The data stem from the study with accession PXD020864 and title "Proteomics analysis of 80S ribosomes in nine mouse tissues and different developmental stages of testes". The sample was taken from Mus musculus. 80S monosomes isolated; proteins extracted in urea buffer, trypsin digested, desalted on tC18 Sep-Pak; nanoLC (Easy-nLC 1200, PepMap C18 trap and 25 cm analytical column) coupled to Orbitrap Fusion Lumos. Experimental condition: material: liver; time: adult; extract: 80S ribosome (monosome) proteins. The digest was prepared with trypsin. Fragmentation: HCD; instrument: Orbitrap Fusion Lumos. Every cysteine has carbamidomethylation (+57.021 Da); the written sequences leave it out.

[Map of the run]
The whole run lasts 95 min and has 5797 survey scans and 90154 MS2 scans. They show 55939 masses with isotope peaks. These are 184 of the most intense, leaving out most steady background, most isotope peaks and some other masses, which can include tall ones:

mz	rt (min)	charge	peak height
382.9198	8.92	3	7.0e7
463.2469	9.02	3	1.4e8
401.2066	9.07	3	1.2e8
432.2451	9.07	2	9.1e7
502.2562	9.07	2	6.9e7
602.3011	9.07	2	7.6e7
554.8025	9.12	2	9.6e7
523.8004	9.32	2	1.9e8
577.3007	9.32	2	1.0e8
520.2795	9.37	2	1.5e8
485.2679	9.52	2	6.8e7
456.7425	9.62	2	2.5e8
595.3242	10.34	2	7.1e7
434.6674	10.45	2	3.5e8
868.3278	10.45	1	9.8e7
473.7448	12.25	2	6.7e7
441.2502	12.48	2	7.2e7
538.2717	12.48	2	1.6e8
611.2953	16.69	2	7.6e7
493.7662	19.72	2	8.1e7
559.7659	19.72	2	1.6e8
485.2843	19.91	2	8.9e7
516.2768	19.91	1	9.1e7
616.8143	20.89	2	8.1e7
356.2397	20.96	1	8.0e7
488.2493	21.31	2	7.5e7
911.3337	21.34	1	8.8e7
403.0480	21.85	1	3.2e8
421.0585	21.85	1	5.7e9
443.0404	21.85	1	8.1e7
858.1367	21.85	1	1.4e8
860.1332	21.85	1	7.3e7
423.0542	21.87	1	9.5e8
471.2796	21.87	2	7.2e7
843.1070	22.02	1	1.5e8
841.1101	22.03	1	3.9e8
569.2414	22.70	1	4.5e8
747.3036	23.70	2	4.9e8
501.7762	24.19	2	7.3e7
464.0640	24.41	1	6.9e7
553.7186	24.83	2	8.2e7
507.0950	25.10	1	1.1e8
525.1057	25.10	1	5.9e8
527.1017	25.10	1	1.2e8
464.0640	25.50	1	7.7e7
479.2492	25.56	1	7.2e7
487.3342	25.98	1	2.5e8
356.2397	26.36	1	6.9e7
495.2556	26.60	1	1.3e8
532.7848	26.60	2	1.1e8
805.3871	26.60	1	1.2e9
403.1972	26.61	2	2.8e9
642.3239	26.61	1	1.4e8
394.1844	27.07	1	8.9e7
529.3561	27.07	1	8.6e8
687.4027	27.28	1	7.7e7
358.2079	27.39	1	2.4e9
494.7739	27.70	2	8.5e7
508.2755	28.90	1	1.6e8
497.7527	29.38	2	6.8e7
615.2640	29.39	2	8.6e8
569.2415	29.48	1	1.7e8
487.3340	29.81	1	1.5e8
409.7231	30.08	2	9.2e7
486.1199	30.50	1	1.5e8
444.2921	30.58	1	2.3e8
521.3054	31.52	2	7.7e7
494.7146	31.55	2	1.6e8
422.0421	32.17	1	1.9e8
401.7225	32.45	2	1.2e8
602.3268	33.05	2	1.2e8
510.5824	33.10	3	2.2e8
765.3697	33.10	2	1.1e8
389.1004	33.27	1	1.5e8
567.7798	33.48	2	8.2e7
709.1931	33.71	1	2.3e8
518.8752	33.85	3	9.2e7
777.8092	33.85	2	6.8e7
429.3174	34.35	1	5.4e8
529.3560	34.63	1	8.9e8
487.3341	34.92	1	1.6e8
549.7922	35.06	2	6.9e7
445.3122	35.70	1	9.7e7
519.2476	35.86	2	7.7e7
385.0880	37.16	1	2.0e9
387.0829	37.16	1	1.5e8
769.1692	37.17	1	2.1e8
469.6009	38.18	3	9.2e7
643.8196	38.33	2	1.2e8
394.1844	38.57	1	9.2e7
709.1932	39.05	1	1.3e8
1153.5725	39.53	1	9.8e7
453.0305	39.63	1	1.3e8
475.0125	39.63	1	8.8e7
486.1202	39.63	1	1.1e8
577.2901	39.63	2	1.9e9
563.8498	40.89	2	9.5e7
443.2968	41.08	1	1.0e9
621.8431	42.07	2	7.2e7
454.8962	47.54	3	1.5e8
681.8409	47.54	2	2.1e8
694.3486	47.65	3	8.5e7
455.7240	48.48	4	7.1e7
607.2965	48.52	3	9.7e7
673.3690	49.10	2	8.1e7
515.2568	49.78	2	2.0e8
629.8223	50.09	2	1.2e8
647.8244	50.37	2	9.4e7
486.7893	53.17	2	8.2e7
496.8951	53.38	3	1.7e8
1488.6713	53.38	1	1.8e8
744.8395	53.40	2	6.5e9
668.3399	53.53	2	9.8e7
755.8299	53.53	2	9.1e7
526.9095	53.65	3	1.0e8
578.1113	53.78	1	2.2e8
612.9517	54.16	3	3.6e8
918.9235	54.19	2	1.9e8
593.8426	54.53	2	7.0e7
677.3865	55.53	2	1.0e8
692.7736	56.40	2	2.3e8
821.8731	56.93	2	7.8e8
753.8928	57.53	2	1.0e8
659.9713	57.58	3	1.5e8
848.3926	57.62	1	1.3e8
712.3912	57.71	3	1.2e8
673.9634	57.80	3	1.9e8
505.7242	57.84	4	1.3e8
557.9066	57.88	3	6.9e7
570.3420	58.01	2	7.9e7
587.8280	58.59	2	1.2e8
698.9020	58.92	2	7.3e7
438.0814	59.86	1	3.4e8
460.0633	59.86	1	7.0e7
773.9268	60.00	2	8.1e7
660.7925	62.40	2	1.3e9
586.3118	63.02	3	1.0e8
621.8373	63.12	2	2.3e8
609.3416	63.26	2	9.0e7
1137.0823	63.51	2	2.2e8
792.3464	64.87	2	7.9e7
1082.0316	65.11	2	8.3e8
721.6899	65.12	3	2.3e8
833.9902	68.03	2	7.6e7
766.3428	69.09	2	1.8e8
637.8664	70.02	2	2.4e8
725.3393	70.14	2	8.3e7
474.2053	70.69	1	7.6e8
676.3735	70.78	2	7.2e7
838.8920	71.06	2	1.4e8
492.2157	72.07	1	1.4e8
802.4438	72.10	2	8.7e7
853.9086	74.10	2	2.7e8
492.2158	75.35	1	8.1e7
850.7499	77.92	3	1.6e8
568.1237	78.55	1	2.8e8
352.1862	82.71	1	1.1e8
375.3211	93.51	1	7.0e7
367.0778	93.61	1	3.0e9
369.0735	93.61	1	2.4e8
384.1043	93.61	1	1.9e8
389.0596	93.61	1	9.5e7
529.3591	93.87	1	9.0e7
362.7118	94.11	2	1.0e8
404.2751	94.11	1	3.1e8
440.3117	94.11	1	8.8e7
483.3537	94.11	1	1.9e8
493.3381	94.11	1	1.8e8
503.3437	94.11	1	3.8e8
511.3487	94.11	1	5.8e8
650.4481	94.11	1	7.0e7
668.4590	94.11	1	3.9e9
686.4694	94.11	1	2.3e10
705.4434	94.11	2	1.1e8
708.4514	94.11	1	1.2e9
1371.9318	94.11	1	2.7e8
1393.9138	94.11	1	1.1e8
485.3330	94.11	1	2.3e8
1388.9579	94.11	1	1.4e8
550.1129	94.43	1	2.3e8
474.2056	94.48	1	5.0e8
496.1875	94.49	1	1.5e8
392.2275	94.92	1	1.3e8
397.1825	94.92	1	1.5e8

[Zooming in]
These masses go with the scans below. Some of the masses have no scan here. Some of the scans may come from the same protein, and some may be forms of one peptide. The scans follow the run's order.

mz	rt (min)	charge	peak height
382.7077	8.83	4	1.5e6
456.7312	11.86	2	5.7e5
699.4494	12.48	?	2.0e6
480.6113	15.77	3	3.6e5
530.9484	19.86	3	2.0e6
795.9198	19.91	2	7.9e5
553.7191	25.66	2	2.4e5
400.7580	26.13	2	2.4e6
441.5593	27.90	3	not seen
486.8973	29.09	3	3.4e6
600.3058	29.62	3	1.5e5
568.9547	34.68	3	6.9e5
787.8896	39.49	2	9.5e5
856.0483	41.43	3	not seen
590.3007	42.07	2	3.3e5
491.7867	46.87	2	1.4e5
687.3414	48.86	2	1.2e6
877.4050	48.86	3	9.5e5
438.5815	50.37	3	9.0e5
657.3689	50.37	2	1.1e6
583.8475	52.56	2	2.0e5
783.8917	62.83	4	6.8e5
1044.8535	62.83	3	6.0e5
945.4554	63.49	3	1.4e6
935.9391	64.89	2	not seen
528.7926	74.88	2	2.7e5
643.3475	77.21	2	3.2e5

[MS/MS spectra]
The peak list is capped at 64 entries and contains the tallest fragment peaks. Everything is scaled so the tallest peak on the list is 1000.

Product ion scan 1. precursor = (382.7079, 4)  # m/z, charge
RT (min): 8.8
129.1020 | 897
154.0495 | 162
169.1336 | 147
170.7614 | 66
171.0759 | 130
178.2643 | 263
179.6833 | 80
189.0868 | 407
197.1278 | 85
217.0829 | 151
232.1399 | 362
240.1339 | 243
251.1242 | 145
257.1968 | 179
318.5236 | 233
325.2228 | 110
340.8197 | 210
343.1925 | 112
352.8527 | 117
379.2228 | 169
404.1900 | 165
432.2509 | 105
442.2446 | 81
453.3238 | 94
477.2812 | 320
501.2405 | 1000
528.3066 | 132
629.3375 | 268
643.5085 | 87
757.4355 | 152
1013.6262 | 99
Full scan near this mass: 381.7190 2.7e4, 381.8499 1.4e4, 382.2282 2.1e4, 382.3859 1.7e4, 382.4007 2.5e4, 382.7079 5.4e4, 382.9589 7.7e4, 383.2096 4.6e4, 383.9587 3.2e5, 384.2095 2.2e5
Candidate peptides:
1. SEEKTPVKKPGDGR 0.99
Peak assignments: 169.13 is int(PV-CO), 189.09 is a2+, 197.13 is int(PV), 217.08 is b2+, 232.14 is y2+, 251.12 is y5++, 257.20 is int(KK), 318.52 is y9+++, 325.22 is int(PVK), 343.19 is b9+++, 379.22 is y7++, 404.19 is y4+, 477.28 is y9++, 501.24 is y5+, 629.34 is y6+, 757.44 is y7+

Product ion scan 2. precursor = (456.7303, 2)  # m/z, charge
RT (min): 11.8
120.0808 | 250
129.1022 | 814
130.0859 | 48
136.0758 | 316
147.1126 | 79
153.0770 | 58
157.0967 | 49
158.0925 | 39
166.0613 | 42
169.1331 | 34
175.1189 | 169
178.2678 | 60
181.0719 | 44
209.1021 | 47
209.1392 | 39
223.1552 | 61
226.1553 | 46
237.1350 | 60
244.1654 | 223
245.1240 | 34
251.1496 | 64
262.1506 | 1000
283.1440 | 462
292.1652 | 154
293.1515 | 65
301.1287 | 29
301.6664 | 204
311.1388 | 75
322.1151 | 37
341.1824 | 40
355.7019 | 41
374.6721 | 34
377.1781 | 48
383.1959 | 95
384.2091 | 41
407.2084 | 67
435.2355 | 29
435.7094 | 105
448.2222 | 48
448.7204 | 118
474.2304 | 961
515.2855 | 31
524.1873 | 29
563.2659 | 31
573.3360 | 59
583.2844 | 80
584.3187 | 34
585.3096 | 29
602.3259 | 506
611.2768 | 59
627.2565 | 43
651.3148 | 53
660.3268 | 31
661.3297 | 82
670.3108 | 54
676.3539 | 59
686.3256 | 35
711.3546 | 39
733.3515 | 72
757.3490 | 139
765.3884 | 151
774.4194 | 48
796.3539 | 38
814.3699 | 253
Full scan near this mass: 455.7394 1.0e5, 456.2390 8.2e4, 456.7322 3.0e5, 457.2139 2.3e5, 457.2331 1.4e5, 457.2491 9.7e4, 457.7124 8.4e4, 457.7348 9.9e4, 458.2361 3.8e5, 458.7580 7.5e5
Candidate peptides:
1. FYKPDSR 0.99
Peak assignments: 120.08 is immonium F, 136.08 is immonium Y, 158.09 is y1-NH3+, 175.12 is y1+, 226.16 is int(KP), 245.12 is y2-NH3+, 262.15 is y2+, 283.14 is a2+, 292.17 is int(YK), 293.15 is y5-NH3++, 301.67 is y5++, 311.14 is b2+, 341.18 is int(KPD), 377.18 is y3+, 383.20 is y6++, 448.22 is precursor-NH3++, 474.23 is y4+, 584.32 is y5-H2O+, 602.33 is y5+, 651.31 is b5+, 765.39 is y6+

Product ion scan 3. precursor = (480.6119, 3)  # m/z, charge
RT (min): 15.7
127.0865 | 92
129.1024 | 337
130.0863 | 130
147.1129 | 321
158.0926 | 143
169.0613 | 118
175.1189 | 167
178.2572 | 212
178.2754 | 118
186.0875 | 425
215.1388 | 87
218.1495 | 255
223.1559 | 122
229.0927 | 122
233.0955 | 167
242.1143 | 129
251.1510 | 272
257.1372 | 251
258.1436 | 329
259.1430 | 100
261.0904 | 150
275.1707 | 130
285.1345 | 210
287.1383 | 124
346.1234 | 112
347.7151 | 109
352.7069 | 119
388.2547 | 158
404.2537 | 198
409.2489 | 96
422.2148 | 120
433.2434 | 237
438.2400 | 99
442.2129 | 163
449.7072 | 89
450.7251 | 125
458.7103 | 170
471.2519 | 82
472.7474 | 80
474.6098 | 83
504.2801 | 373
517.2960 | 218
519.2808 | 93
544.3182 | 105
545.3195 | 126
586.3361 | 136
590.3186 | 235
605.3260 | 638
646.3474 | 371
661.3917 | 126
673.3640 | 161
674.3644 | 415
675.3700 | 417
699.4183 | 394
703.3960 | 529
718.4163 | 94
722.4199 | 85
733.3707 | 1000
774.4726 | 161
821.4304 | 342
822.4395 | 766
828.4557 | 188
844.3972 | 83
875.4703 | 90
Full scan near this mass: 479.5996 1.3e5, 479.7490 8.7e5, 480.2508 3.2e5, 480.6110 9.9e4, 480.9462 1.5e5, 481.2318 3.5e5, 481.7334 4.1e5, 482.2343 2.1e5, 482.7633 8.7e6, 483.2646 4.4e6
Candidate peptides:
1. LHKLETLTASQAK 0.99
Peak assignments: 129.10 is y1-H2O+, 130.09 is y1-NH3+, 147.11 is y1+, 218.15 is y2+, 223.16 is a2+, 251.15 is b2+, 352.71 is b6-H2O++, 409.25 is b7-H2O++, 433.24 is y4+, 474.61 is precursor-H2O+++, 504.28 is y5+, 586.34 is y11-H2O++, 605.33 is y6+, 718.42 is y7+, 722.42 is b6+

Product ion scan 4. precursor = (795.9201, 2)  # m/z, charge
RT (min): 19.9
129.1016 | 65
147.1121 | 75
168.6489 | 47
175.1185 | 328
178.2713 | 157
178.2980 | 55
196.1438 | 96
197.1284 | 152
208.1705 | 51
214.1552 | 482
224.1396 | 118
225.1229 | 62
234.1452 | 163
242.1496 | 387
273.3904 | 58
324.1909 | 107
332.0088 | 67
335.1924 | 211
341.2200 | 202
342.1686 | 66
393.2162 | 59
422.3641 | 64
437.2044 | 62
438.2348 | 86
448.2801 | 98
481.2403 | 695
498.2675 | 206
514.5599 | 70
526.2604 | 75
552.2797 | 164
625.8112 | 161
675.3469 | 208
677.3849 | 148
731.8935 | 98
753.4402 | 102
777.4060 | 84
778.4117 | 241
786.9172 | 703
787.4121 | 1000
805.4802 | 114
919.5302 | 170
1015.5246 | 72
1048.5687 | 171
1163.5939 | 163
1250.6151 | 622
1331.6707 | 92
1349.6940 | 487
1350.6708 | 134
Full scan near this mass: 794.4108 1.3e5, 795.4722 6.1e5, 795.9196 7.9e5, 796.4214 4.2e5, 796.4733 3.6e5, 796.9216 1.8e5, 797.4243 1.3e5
Candidate peptides:
1. QLVSDENKTQLTSK 0.99
Peak assignments: 129.10 is y1-H2O+, 147.11 is y1+, 214.16 is a2+, 224.14 is b2-H2O+, 225.12 is b2-NH3+, 234.15 is y2+, 242.15 is b2+, 324.19 is b3-NH3+, 335.19 is y3+, 341.22 is b3+, 448.28 is y4+, 526.26 is b5-NH3+, 625.81 is y11++, 675.35 is y12++, 677.38 is y6+, 731.89 is y13++, 786.92 is precursor-H2O++, 787.41 is precursor-NH3++, 805.48 is y7+, 919.53 is y8+, 1015.52 is b9+, 1048.57 is y9+, 1163.59 is y10+, 1250.62 is y11+, 1331.67 is y12-H2O+, 1349.69 is y12+

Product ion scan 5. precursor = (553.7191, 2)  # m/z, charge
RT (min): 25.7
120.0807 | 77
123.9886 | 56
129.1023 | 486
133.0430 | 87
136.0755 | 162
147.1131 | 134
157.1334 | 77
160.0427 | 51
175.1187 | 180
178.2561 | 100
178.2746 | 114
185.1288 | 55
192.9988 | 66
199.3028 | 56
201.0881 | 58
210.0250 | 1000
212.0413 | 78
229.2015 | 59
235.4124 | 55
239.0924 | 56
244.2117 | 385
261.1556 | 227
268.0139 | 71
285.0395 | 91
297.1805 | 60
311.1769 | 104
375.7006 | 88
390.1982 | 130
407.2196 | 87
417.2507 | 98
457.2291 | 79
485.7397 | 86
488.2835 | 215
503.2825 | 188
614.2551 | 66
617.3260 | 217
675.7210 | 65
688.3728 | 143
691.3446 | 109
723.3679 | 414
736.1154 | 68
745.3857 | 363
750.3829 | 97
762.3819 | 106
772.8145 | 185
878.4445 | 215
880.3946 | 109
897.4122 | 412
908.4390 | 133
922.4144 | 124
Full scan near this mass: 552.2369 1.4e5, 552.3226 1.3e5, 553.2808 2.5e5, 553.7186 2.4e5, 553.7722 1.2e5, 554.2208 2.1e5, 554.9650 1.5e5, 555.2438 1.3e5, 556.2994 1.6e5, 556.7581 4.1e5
Candidate peptides: no confident match

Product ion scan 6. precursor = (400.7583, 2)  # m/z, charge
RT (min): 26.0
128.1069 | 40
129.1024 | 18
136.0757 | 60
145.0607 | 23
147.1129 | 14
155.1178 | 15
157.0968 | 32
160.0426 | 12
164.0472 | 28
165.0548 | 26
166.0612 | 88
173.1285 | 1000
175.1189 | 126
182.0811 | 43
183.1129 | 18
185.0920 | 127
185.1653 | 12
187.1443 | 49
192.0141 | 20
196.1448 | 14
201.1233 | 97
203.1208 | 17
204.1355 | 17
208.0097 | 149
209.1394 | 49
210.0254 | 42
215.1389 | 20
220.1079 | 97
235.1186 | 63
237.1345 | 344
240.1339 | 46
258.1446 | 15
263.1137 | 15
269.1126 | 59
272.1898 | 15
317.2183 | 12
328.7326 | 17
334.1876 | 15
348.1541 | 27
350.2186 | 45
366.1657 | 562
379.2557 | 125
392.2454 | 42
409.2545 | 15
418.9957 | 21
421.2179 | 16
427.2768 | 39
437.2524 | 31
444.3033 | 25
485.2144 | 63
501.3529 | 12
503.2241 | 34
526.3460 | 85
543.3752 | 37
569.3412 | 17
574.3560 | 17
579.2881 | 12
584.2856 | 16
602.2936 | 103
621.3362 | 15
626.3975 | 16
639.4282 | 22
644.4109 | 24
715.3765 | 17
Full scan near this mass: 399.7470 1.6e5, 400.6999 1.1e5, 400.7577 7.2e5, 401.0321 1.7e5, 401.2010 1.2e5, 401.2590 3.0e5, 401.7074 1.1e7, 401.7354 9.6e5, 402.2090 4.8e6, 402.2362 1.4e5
Candidate peptides:
1. SGLIRVR 0.55
Peak assignments: 145.06 is b2+, 175.12 is y1+, 240.13 is b3-H2O+, 258.14 is b3+, 272.19 is y4++, 328.73 is y5++, 392.25 is precursor-NH3++, 526.35 is y4-NH3+, 543.38 is y4+, 626.40 is b6+, 639.43 is y5-NH3+

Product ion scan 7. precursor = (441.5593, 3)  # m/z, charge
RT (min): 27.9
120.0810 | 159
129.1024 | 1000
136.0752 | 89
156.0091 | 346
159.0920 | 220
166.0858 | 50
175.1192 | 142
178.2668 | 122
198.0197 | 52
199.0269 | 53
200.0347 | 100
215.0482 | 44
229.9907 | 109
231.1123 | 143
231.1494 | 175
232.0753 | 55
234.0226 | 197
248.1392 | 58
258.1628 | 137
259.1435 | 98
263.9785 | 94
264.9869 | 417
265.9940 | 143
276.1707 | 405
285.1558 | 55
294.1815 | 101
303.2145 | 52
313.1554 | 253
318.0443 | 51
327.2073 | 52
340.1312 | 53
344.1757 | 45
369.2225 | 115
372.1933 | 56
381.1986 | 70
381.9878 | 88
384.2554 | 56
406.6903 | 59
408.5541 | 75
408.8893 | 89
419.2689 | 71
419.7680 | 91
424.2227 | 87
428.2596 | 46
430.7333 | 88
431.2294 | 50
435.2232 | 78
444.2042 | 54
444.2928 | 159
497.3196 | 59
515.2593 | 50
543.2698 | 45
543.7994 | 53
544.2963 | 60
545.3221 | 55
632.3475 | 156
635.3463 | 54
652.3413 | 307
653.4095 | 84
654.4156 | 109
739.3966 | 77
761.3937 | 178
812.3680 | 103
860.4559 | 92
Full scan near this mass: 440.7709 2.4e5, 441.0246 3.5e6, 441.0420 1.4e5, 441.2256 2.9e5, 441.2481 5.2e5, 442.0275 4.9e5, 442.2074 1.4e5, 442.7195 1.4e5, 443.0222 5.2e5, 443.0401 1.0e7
Candidate peptides:
1. QFWVESNQKR isolated at M+1 0.99
Peak assignments: 120.08 is immonium F, 159.09 is immonium W, 175.12 is y1+, 248.14 is a2+, 303.21 is y2+, 372.19 is y6-H2O++, 381.20 is y6++, 430.73 is y7++, 435.22 is precursor-H2O+++, 444.20 is b3-H2O+, 515.26 is y8-NH3++, 543.27 is b4-H2O+, 632.35 is y5+, 761.39 is y6+, 860.46 is y7+

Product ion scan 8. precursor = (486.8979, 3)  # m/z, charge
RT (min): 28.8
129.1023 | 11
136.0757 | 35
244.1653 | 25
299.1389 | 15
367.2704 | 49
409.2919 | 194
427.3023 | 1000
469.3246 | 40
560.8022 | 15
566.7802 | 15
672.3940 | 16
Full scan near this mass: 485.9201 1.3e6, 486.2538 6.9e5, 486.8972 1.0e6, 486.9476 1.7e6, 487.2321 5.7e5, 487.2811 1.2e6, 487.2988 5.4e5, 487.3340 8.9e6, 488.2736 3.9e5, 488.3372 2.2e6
Candidate peptides:
1. YYAGWADKYHGK 0.60
Peak assignments: 129.10 is y1-H2O+, 136.08 is immonium Y, 299.14 is a2+, 566.78 is y10++

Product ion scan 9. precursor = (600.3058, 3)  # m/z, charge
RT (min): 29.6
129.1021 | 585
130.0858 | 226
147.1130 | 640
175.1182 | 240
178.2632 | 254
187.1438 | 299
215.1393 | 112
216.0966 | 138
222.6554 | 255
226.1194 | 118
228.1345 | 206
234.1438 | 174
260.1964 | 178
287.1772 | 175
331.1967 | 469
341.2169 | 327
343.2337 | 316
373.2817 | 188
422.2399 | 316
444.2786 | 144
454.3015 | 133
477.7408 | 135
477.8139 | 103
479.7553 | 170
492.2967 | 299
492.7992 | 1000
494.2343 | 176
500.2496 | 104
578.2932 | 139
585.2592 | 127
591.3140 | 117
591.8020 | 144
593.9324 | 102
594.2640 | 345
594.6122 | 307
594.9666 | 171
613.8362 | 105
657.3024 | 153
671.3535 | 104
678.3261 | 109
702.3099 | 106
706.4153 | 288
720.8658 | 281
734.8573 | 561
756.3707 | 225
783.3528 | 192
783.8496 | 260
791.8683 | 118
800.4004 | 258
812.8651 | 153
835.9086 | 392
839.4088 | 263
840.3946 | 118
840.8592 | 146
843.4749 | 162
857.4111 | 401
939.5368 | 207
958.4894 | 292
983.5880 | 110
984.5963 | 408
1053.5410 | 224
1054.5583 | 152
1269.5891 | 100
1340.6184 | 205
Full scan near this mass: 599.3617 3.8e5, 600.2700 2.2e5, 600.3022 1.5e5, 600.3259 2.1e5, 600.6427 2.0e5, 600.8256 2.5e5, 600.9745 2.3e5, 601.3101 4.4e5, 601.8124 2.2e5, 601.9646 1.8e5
Candidate peptides:
1. KAEEDWTGAGRGPIPSK 0.99
Peak assignments: 129.10 is y1-H2O+, 130.09 is y1-NH3+, 147.11 is y1+, 234.14 is y2+, 331.20 is y3+, 444.28 is y4+, 613.84 is y12++, 671.35 is y13++, 678.33 is b13++, 734.86 is b14++, 791.87 is y15-NH3++, 800.40 is y15++, 835.91 is y16++, 939.54 is y10+
Another precursor seems to contribute: GAIDHYVTPVK, charge 2, m/z 600.32; its peaks: 343.23 is y3+, 494.23 is b5+, 657.30 is b6+, 706.42 is y6+, 756.37 is b7+, 843.47 is y7+, 857.41 is b8+, 1053.54 is b10+

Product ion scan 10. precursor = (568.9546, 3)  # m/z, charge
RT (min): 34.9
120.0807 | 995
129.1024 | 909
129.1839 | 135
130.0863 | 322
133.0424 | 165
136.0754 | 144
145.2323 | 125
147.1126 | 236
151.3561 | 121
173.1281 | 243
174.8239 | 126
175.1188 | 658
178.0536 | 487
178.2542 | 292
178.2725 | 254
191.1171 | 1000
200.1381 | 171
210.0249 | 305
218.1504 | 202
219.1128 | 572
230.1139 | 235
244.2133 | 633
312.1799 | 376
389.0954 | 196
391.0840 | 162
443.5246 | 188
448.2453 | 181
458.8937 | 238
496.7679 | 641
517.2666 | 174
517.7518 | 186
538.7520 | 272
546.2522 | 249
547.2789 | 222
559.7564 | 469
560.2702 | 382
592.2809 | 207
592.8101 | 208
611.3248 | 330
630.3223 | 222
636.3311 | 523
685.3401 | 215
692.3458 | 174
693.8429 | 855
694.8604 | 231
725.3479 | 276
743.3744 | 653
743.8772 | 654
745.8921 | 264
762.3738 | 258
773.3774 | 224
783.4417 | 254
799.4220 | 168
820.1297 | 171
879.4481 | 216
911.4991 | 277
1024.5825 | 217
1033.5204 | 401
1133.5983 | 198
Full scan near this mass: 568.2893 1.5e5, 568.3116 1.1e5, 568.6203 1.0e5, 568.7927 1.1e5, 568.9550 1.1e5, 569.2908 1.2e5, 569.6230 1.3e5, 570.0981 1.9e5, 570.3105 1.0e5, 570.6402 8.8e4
Candidate peptides: no confident match

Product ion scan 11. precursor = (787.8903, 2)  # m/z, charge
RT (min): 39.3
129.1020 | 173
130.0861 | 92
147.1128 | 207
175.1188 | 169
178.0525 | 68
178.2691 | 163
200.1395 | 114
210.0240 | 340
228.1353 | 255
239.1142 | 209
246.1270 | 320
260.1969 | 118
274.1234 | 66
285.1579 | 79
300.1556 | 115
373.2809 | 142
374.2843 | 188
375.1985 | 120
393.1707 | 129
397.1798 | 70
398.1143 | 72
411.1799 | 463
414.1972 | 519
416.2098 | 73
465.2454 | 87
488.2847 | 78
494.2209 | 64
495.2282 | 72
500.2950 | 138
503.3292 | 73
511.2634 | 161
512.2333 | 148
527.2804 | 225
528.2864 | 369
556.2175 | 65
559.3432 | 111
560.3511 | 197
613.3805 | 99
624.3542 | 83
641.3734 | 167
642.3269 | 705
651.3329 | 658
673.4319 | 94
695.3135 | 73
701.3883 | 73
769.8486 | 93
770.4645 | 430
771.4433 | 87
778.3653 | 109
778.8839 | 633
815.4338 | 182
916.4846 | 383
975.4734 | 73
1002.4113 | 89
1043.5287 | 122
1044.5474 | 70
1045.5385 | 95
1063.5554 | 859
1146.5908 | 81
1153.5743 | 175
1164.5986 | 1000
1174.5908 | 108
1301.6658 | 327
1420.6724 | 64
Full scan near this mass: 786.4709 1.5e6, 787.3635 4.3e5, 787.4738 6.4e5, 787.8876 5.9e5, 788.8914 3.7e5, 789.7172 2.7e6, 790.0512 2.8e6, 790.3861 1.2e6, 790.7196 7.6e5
Candidate peptides:
1. CLHTFTNNVIAER 0.99
Peak assignments: 175.12 is y1+, 239.11 is int(HT), 246.13 is a2+, 274.12 is b2+, 375.20 is y3+, 393.17 is b3-H2O+, 411.18 is b3+, 488.28 is y4+, 494.22 is b4-H2O+, 512.23 is b4+, 642.33 is y11-H2O++, 651.33 is y11++, 701.39 is y6+, 778.88 is precursor-H2O++, 815.43 is y7+, 916.48 is y8+, 1045.54 is y9-H2O+, 1063.56 is y9+, 1146.59 is y10-H2O+, 1164.60 is y10+, 1301.67 is y11+

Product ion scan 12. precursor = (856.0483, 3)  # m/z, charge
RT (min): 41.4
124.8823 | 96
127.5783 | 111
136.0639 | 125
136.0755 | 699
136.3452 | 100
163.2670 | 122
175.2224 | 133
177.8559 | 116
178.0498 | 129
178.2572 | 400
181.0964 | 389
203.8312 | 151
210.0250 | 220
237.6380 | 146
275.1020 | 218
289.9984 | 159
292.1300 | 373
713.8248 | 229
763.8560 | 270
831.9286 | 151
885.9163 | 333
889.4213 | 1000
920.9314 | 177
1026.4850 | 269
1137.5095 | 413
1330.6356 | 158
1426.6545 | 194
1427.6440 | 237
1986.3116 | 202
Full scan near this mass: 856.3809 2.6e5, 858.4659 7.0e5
Candidate peptides: no reliable match

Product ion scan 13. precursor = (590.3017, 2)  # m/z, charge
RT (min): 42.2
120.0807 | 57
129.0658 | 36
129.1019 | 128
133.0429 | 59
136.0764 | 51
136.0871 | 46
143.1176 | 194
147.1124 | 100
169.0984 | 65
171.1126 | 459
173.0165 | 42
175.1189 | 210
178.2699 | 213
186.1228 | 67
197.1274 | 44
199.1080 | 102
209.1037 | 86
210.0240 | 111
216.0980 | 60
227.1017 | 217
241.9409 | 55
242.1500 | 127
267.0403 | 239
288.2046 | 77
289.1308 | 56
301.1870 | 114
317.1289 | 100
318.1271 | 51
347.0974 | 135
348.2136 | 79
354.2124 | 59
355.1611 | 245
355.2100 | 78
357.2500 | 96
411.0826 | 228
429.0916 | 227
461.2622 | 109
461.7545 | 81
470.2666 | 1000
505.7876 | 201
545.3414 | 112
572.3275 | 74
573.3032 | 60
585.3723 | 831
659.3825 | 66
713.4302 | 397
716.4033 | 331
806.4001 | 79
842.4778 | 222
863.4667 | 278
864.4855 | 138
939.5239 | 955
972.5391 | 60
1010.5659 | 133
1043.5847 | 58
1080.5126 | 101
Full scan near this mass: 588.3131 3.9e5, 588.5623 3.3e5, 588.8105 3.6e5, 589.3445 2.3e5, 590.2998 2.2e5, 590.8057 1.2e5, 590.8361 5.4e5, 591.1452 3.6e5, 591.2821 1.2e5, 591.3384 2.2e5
Candidate peptides:
1. VGCFGNGTVLR 0.99
Peak assignments: 120.08 is immonium F, 129.10 is a2+, 133.04 is immonium C(cam), 175.12 is y1+, 288.20 is y2+, 289.13 is a3+, 317.13 is b3+, 545.34 is y5+, 659.38 is y6+, 716.40 is y7+, 863.47 is y8+, 1080.51 is y10+

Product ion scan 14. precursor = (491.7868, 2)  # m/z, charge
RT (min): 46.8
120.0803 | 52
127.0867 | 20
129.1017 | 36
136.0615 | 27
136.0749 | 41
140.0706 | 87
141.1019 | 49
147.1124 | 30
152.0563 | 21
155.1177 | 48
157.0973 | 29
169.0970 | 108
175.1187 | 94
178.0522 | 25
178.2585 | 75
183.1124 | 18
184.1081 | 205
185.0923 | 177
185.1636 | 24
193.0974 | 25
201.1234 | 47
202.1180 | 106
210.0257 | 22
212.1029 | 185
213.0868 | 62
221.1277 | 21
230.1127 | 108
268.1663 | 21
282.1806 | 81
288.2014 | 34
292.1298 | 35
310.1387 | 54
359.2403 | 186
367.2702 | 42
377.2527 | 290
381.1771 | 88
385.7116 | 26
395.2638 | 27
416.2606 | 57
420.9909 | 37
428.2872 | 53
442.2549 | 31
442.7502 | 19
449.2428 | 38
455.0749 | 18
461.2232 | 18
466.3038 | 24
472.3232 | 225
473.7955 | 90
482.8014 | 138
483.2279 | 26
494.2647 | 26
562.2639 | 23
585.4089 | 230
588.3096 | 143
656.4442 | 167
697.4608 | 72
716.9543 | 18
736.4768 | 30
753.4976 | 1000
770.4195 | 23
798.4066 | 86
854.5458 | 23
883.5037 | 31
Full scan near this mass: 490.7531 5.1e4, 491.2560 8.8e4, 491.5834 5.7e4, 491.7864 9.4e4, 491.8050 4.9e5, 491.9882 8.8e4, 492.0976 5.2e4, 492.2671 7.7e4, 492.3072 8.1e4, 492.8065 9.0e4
Candidate peptides:
1. [Gln->pyro-Glu]-QTAVQLALR 0.50
Peak assignments: 175.12 is y1+, 185.09 is a2+, 213.09 is b2+, 288.20 is y2+, 359.24 is y3+, 472.32 is y4+

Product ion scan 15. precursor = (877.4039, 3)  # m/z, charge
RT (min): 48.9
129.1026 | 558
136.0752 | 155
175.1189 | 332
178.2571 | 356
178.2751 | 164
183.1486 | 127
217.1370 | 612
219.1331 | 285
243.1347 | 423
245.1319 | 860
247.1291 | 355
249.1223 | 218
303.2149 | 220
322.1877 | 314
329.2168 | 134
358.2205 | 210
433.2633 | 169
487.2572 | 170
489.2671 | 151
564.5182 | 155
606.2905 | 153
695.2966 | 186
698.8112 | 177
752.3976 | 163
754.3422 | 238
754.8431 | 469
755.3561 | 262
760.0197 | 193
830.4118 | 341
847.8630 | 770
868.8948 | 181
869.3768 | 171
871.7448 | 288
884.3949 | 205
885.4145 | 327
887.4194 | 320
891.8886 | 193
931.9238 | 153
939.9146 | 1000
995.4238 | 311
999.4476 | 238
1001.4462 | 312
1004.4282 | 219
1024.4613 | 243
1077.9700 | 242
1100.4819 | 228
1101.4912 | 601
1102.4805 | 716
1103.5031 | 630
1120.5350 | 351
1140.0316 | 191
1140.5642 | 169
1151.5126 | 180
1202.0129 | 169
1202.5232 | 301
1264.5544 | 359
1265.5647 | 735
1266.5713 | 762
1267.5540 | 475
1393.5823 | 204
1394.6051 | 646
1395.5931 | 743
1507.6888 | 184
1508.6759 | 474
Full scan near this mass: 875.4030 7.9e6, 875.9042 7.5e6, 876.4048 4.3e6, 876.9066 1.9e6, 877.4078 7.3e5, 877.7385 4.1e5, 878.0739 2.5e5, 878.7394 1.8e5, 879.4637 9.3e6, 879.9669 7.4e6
Candidate peptides:
1. KVTFFEPSPGDENGTSNKDEEFR 0.90
Peak assignments: 175.12 is y1+, 322.19 is y2+, 329.22 is b3+, 695.30 is y5+, 752.40 is b6+, 847.86 is y15++, 871.74 is precursor-NH3+++, 939.91 is y17++, 995.42 is y18-H2O++, 1004.43 is y18++, 1024.46 is y8+, 1077.97 is y19++, 1151.51 is y20++, 1202.01 is y21++, 1202.52 is y21++ iso1

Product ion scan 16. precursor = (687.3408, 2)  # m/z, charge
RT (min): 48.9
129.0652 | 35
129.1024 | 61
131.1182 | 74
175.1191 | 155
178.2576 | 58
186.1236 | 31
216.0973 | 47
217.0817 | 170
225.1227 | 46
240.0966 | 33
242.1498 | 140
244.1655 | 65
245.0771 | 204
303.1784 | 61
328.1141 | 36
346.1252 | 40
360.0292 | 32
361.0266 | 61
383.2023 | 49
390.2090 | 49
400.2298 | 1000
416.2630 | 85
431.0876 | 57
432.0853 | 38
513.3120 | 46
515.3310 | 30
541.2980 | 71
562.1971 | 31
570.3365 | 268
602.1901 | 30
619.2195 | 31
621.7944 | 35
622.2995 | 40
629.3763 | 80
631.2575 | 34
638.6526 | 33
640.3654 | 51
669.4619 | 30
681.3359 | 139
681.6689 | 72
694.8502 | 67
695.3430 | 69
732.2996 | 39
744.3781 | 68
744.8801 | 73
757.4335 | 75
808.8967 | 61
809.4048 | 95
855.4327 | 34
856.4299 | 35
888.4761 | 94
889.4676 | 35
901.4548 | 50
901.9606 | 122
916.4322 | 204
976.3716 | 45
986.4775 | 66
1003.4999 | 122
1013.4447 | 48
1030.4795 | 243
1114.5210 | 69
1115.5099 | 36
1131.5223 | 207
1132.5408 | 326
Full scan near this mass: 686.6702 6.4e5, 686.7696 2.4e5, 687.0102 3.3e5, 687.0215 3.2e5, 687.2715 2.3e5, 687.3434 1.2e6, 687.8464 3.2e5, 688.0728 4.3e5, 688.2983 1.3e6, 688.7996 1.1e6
Candidate peptides:
1. LQEDMQNVLQR 0.90
Peak assignments: 175.12 is y1+, 225.12 is b2-NH3+, 242.15 is b2+, 303.18 is y2+, 416.26 is y3+, 515.33 is y4+, 621.79 is y10-H2O++, 622.30 is y10-H2O++ iso1, 629.38 is y5+, 757.43 is y6+, 888.48 is y7+, 986.48 is y8-NH3+, 1003.50 is y8+, 1115.51 is y9-NH3+, 1132.54 is y9+

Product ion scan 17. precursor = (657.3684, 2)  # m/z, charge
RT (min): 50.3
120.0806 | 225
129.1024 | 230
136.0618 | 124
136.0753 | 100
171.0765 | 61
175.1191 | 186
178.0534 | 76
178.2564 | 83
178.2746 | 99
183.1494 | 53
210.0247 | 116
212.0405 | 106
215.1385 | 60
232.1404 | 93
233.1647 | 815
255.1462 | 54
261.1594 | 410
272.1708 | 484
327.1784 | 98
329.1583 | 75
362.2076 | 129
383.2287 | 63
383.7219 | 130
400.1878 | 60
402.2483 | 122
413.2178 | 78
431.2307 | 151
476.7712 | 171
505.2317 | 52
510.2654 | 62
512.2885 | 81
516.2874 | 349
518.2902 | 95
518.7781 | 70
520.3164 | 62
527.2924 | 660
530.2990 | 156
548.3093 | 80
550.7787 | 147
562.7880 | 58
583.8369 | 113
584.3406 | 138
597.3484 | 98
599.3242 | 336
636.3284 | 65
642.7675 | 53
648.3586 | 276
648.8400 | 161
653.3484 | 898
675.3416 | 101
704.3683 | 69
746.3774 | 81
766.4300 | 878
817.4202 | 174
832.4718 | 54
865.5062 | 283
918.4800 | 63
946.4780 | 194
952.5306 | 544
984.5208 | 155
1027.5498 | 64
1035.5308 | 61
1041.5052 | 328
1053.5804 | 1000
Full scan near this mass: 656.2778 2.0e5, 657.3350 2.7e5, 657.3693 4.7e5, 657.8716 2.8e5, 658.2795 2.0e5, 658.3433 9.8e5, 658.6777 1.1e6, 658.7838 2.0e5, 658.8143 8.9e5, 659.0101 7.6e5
Candidate peptides:
1. FLTSVLHNGLGR 0.99
Peak assignments: 120.08 is immonium F, 175.12 is y1+, 215.14 is int(LT), 232.14 is y2+, 233.16 is a2+, 261.16 is b2+, 327.18 is y6++, 362.21 is b3+, 383.72 is y7++, 402.25 is y4+, 431.23 is b4-H2O+, 476.77 is y9++, 516.29 is y5+, 518.29 is y10-H2O++, 518.78 is y10-NH3++, 520.32 is a5+, 527.29 is y10++, 530.30 is b5-H2O+, 548.31 is b5+, 583.84 is y11++, 584.34 is y11++ iso1, 636.33 is y6-NH3+, 648.36 is precursor-H2O++, 653.35 is y6+, 766.43 is y7+, 865.51 is y8+, 952.53 is y9+, 1053.58 is y10+
Another precursor seems to contribute: RAGNVVYGEPIAAGLGTDGR, charge 3, m/z 658.34; its peaks: 597.35 is b6+, 675.34 is y7+, 746.38 is y8+, 817.42 is y9+, 946.48 is b9+, 1027.55 is y11+

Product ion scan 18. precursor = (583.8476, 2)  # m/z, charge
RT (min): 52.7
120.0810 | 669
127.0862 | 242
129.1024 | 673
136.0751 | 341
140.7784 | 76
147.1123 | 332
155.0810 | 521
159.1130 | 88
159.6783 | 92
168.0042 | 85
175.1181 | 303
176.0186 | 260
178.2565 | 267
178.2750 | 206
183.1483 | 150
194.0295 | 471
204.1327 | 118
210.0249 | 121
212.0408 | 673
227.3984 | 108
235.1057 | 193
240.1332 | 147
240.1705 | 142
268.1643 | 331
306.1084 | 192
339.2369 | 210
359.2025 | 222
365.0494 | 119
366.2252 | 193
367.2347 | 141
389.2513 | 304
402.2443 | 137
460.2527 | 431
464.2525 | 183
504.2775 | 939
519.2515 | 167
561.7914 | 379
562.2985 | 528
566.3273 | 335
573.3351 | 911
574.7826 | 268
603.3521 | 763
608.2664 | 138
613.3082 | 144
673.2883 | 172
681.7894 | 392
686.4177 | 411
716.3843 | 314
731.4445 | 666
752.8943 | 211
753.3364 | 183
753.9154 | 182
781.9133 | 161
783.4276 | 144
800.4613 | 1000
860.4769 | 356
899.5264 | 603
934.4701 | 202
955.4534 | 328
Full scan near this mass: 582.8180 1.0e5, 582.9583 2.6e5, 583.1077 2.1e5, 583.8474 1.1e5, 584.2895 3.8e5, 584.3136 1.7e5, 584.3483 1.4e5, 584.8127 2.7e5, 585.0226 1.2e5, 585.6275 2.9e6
Candidate peptides:
1. GPIVNIITPSR 0.99
Peak assignments: 127.09 is a2+, 155.08 is b2+, 175.12 is y1+, 240.17 is a3+, 268.16 is b3+, 339.24 is a4+, 359.20 is y3+, 367.23 is b4+, 460.25 is y4+, 464.25 is b5-NH3+, 573.34 is y5+, 686.42 is y6+, 783.43 is y7-NH3+, 800.46 is y7+, 899.53 is y8+

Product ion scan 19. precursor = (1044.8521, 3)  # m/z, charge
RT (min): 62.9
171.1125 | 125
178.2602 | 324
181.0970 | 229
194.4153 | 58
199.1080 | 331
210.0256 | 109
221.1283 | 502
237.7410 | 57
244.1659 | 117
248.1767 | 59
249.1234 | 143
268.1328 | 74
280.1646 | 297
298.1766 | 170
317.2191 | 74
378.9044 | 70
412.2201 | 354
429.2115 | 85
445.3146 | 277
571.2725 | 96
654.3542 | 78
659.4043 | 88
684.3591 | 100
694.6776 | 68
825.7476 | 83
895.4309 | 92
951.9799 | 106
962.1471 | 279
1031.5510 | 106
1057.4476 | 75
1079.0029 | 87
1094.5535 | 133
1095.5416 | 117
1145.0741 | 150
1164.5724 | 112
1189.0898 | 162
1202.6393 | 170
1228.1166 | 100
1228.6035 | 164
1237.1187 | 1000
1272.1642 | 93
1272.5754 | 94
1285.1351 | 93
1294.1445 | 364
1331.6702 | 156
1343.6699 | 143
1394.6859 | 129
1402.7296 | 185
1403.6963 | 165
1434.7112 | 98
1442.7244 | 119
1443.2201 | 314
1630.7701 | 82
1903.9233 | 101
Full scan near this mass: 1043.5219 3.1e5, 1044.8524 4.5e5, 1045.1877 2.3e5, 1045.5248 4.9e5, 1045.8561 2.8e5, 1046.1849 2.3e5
Candidate peptides:
1. TFPTVNPSTGEVICQVAEGNKEDVDKAVK 0.90
Peak assignments: 171.11 is int(VA), 181.10 is int(PT-H2O), 199.11 is int(PT), 221.13 is a2+, 249.12 is b2+, 280.16 is int(PTV-H2O), 298.18 is int(PTV), 317.22 is y3+, 412.22 is int(PTVN), 429.21 is b4-H2O+, 445.31 is y4+, 571.27 is int(PSTGEV), 659.40 is y6+, 895.43 is y16++, 951.98 is y17++, 962.15 is y27+++, 1094.55 is y20++, 1145.07 is y21++, 1202.64 is y11+, 1228.12 is y23-H2O++, 1228.60 is y23-NH3++, 1237.12 is y23++, 1285.14 is y24-H2O++, 1294.14 is y24++, 1331.67 is y12+, 1343.67 is b13+, 1402.73 is y13+, 1442.72 is y27++, 1443.22 is y27++ iso1

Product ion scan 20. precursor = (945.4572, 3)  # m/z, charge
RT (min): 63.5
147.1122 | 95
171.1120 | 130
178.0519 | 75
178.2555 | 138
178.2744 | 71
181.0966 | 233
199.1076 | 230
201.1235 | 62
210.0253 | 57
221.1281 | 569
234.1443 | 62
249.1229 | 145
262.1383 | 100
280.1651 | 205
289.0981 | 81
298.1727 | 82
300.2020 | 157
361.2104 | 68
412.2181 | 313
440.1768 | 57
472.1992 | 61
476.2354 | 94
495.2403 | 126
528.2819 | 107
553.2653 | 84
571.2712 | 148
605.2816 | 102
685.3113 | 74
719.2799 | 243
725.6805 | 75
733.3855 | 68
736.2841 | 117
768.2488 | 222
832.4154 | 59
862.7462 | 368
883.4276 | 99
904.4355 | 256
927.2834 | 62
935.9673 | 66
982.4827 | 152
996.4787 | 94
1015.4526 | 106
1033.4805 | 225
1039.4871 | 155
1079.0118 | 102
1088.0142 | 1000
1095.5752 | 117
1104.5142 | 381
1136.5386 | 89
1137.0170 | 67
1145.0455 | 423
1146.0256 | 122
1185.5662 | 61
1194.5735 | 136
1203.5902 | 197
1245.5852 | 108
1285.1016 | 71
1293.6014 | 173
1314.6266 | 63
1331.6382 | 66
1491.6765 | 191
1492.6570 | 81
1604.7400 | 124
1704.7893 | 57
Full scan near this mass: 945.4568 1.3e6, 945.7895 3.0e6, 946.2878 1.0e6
Against scan 19, the neutral mass is about 298.18 Da lighter. The peaks in common include that scan's b2+. Shifted by that mass, divided by the ion's charge: that scan's y6+ to 361.21 (y3+ here), y11+ to 904.44 (y8+ here), y12+ to 1033.48 (y9+ here), y23++ to 1088.01 (y20++ here), y24++ to 1145.05 (y21++ here).
Candidate peptides:
1. TFPTVNPSTGEVICQVAEGNKEDVDK 0.99
Peak assignments: 147.11 is y1+, 171.11 is int(VA), 181.10 is int(PT-H2O), 199.11 is int(PT), 201.12 is int(TV), 221.13 is a2+, 249.12 is b2+, 262.14 is y2+, 289.10 is int(CQ), 361.21 is y3+, 412.22 is int(PTVN), 476.24 is y4+, 528.28 is b5-H2O+, 571.27 is int(PSTGEV), 605.28 is y5+, 733.39 is y6+, 862.75 is y24+++, 904.44 is y8+, 1015.45 is y9-H2O+, 1033.48 is y9+, 1039.49 is y19++, 1079.01 is y20-H2O++, 1088.01 is y20++, 1104.51 is y10+, 1136.54 is y21-NH3++, 1145.05 is y21++, 1185.57 is y11-H2O+, 1194.57 is y22++, 1203.59 is y11+, 1285.10 is y24-NH3++, 1293.60 is y24++, 1314.63 is y12-NH3+, 1331.64 is y12+, 1491.68 is y13+, 1604.74 is y14+

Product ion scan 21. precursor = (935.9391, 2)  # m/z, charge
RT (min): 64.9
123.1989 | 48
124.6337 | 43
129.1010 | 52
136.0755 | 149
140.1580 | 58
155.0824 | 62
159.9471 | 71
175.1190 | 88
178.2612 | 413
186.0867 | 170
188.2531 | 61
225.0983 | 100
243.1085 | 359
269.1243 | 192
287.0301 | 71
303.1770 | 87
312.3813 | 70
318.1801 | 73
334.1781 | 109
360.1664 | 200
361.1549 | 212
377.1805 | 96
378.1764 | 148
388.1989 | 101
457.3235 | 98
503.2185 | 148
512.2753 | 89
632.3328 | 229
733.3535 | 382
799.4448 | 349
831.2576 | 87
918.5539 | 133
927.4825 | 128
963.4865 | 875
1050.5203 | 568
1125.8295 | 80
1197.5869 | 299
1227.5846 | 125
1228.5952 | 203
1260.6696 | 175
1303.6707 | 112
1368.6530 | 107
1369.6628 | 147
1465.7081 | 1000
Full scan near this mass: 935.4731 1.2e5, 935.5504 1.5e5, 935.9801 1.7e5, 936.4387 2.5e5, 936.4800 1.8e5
Candidate peptides:
1. ANGYPGNFSPSFSELQR 0.99
Peak assignments: 136.08 is immonium Y, 155.08 is int(PG), 175.12 is y1+, 186.09 is b2+, 225.10 is b3-H2O+, 243.11 is b3+, 269.12 is int(PGN), 303.18 is y2+, 503.22 is b5+, 632.33 is y5+, 733.35 is y13++, 963.49 is y8+, 1050.52 is y9+, 1197.59 is y10+, 1368.65 is y12+, 1369.66 is y12+ iso1, 1465.71 is y13+

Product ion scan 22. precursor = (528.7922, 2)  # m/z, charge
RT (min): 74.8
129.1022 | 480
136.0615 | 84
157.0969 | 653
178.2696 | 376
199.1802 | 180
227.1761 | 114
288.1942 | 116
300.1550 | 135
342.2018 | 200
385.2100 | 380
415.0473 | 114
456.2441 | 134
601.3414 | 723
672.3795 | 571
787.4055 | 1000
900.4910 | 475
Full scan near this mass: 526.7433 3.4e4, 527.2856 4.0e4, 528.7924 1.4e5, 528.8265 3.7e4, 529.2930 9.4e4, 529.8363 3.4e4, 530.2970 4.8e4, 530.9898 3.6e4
Candidate peptides:
1. [Carbamyl]-LLDAAGANLR 0.40
Peak assignments: 129.10 is a1+, 157.10 is b1+, 300.16 is int(LDA), 385.21 is b3+, 456.24 is b4+, 601.34 is y6+, 672.38 is y7+, 787.41 is y8+, 900.49 is y9+

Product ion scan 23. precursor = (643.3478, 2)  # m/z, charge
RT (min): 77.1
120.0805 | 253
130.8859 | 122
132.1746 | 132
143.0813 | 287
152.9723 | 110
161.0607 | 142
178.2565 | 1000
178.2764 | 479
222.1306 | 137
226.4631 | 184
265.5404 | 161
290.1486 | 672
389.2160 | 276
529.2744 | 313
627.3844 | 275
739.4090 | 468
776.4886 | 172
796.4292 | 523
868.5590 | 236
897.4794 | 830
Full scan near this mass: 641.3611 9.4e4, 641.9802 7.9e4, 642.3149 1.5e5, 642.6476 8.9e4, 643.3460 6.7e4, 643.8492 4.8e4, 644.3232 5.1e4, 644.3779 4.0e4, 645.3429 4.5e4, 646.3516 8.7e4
Candidate peptides:
1. [Carbamyl]-VFVTGPLPAEGR 0.85
Peak assignments: 120.08 is immonium F, 143.08 is b1+, 290.15 is b2+, 389.22 is b3+, 529.27 is y5+, 739.41 is y7+, 796.43 is y8+, 897.48 is y9+

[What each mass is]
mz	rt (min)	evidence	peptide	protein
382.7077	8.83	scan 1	SEEKTPVKKPGDGR	Stau1
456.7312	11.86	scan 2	FYKPDSR	Mrpl3
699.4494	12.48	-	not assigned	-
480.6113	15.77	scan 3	LHKLETLTASQAK	Acbd5
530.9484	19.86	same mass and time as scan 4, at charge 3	QLVSDENKTQLTSK	Mrpl3
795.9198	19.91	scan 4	QLVSDENKTQLTSK	Mrpl3
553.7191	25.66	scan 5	not assigned	-
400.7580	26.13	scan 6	SGLIRVR (uncertain)	-
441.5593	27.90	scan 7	QFWVESNQKR isolated at M+1	Cyp4v2
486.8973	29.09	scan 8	YYAGWADKYHGK (uncertain)	Aldh2, if the peptide is right
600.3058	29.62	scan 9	KAEEDWTGAGRGPIPSK	Cyp4v2
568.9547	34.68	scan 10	not assigned	-
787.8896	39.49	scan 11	CLHTFTNNVIAER	Cyp4v2
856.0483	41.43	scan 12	not assigned	-
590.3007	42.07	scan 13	VGCFGNGTVLR	Oasl1
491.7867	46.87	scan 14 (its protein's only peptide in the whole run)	[Gln->pyro-Glu]-QTAVQLALR (uncertain)	Dhx32, if the peptide is right (rests on one peptide)
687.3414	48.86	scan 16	LQEDMQNVLQR	Acbd5
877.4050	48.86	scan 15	KVTFFEPSPGDENGTSNKDEEFR	Stau1
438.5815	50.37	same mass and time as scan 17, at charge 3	FLTSVLHNGLGR	Mrpl43
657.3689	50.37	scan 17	FLTSVLHNGLGR	Mrpl43
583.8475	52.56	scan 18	GPIVNIITPSR	Kynu
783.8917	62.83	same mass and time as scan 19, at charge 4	TFPTVNPSTGEVICQVAEGNKEDVDKAVK	Aldh2
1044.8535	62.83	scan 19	TFPTVNPSTGEVICQVAEGNKEDVDKAVK	Aldh2
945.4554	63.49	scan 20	TFPTVNPSTGEVICQVAEGNKEDVDK	Aldh2
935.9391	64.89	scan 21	ANGYPGNFSPSFSELQR	Oasl1
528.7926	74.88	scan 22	[Carbamyl]-LLDAAGANLR (only a guess)	Grhpr, if the peptide is right
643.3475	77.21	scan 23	[Carbamyl]-VFVTGPLPAEGR	Grhpr

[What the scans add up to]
- Scans 1 and 15: 2 peptides of Double-stranded RNA-binding protein Staufen homolog 1 (Stau1, Q9Z108). These scans cover residues 278-314 of its 487 residues.
- Scans 2 and 4: 2 peptides of Large ribosomal subunit protein uL3m (Mrpl3, Q99N95). These scans cover residues 63-76 and 155-161 of its 348 residues.
- Scans 3 and 16: 2 peptides of Acyl-CoA-binding domain-containing protein 5 (Acbd5, Q5XG73). These scans cover residues 433-456 of its 508 residues.
- Scans 7, 9 and 11: 3 peptides of Cytochrome P450 4V2 (Cyp4v2, Q9DBW0). These scans cover residues 260-272, 277-293 and 487-496 of its 525 residues.
- Scans 13 and 21: 2 peptides of 2'-5'-oligoadenylate synthase-like protein 1 (Oasl1, Q8VI94). These scans cover residues 67-77 and 176-192 of its 511 residues.
- Scans 19 and 20: 2 peptides of Aldehyde dehydrogenase, mitochondrial (Aldh2, P47738). These scans cover residues 55-83 of its 519 residues. Scan 8 may belong here too.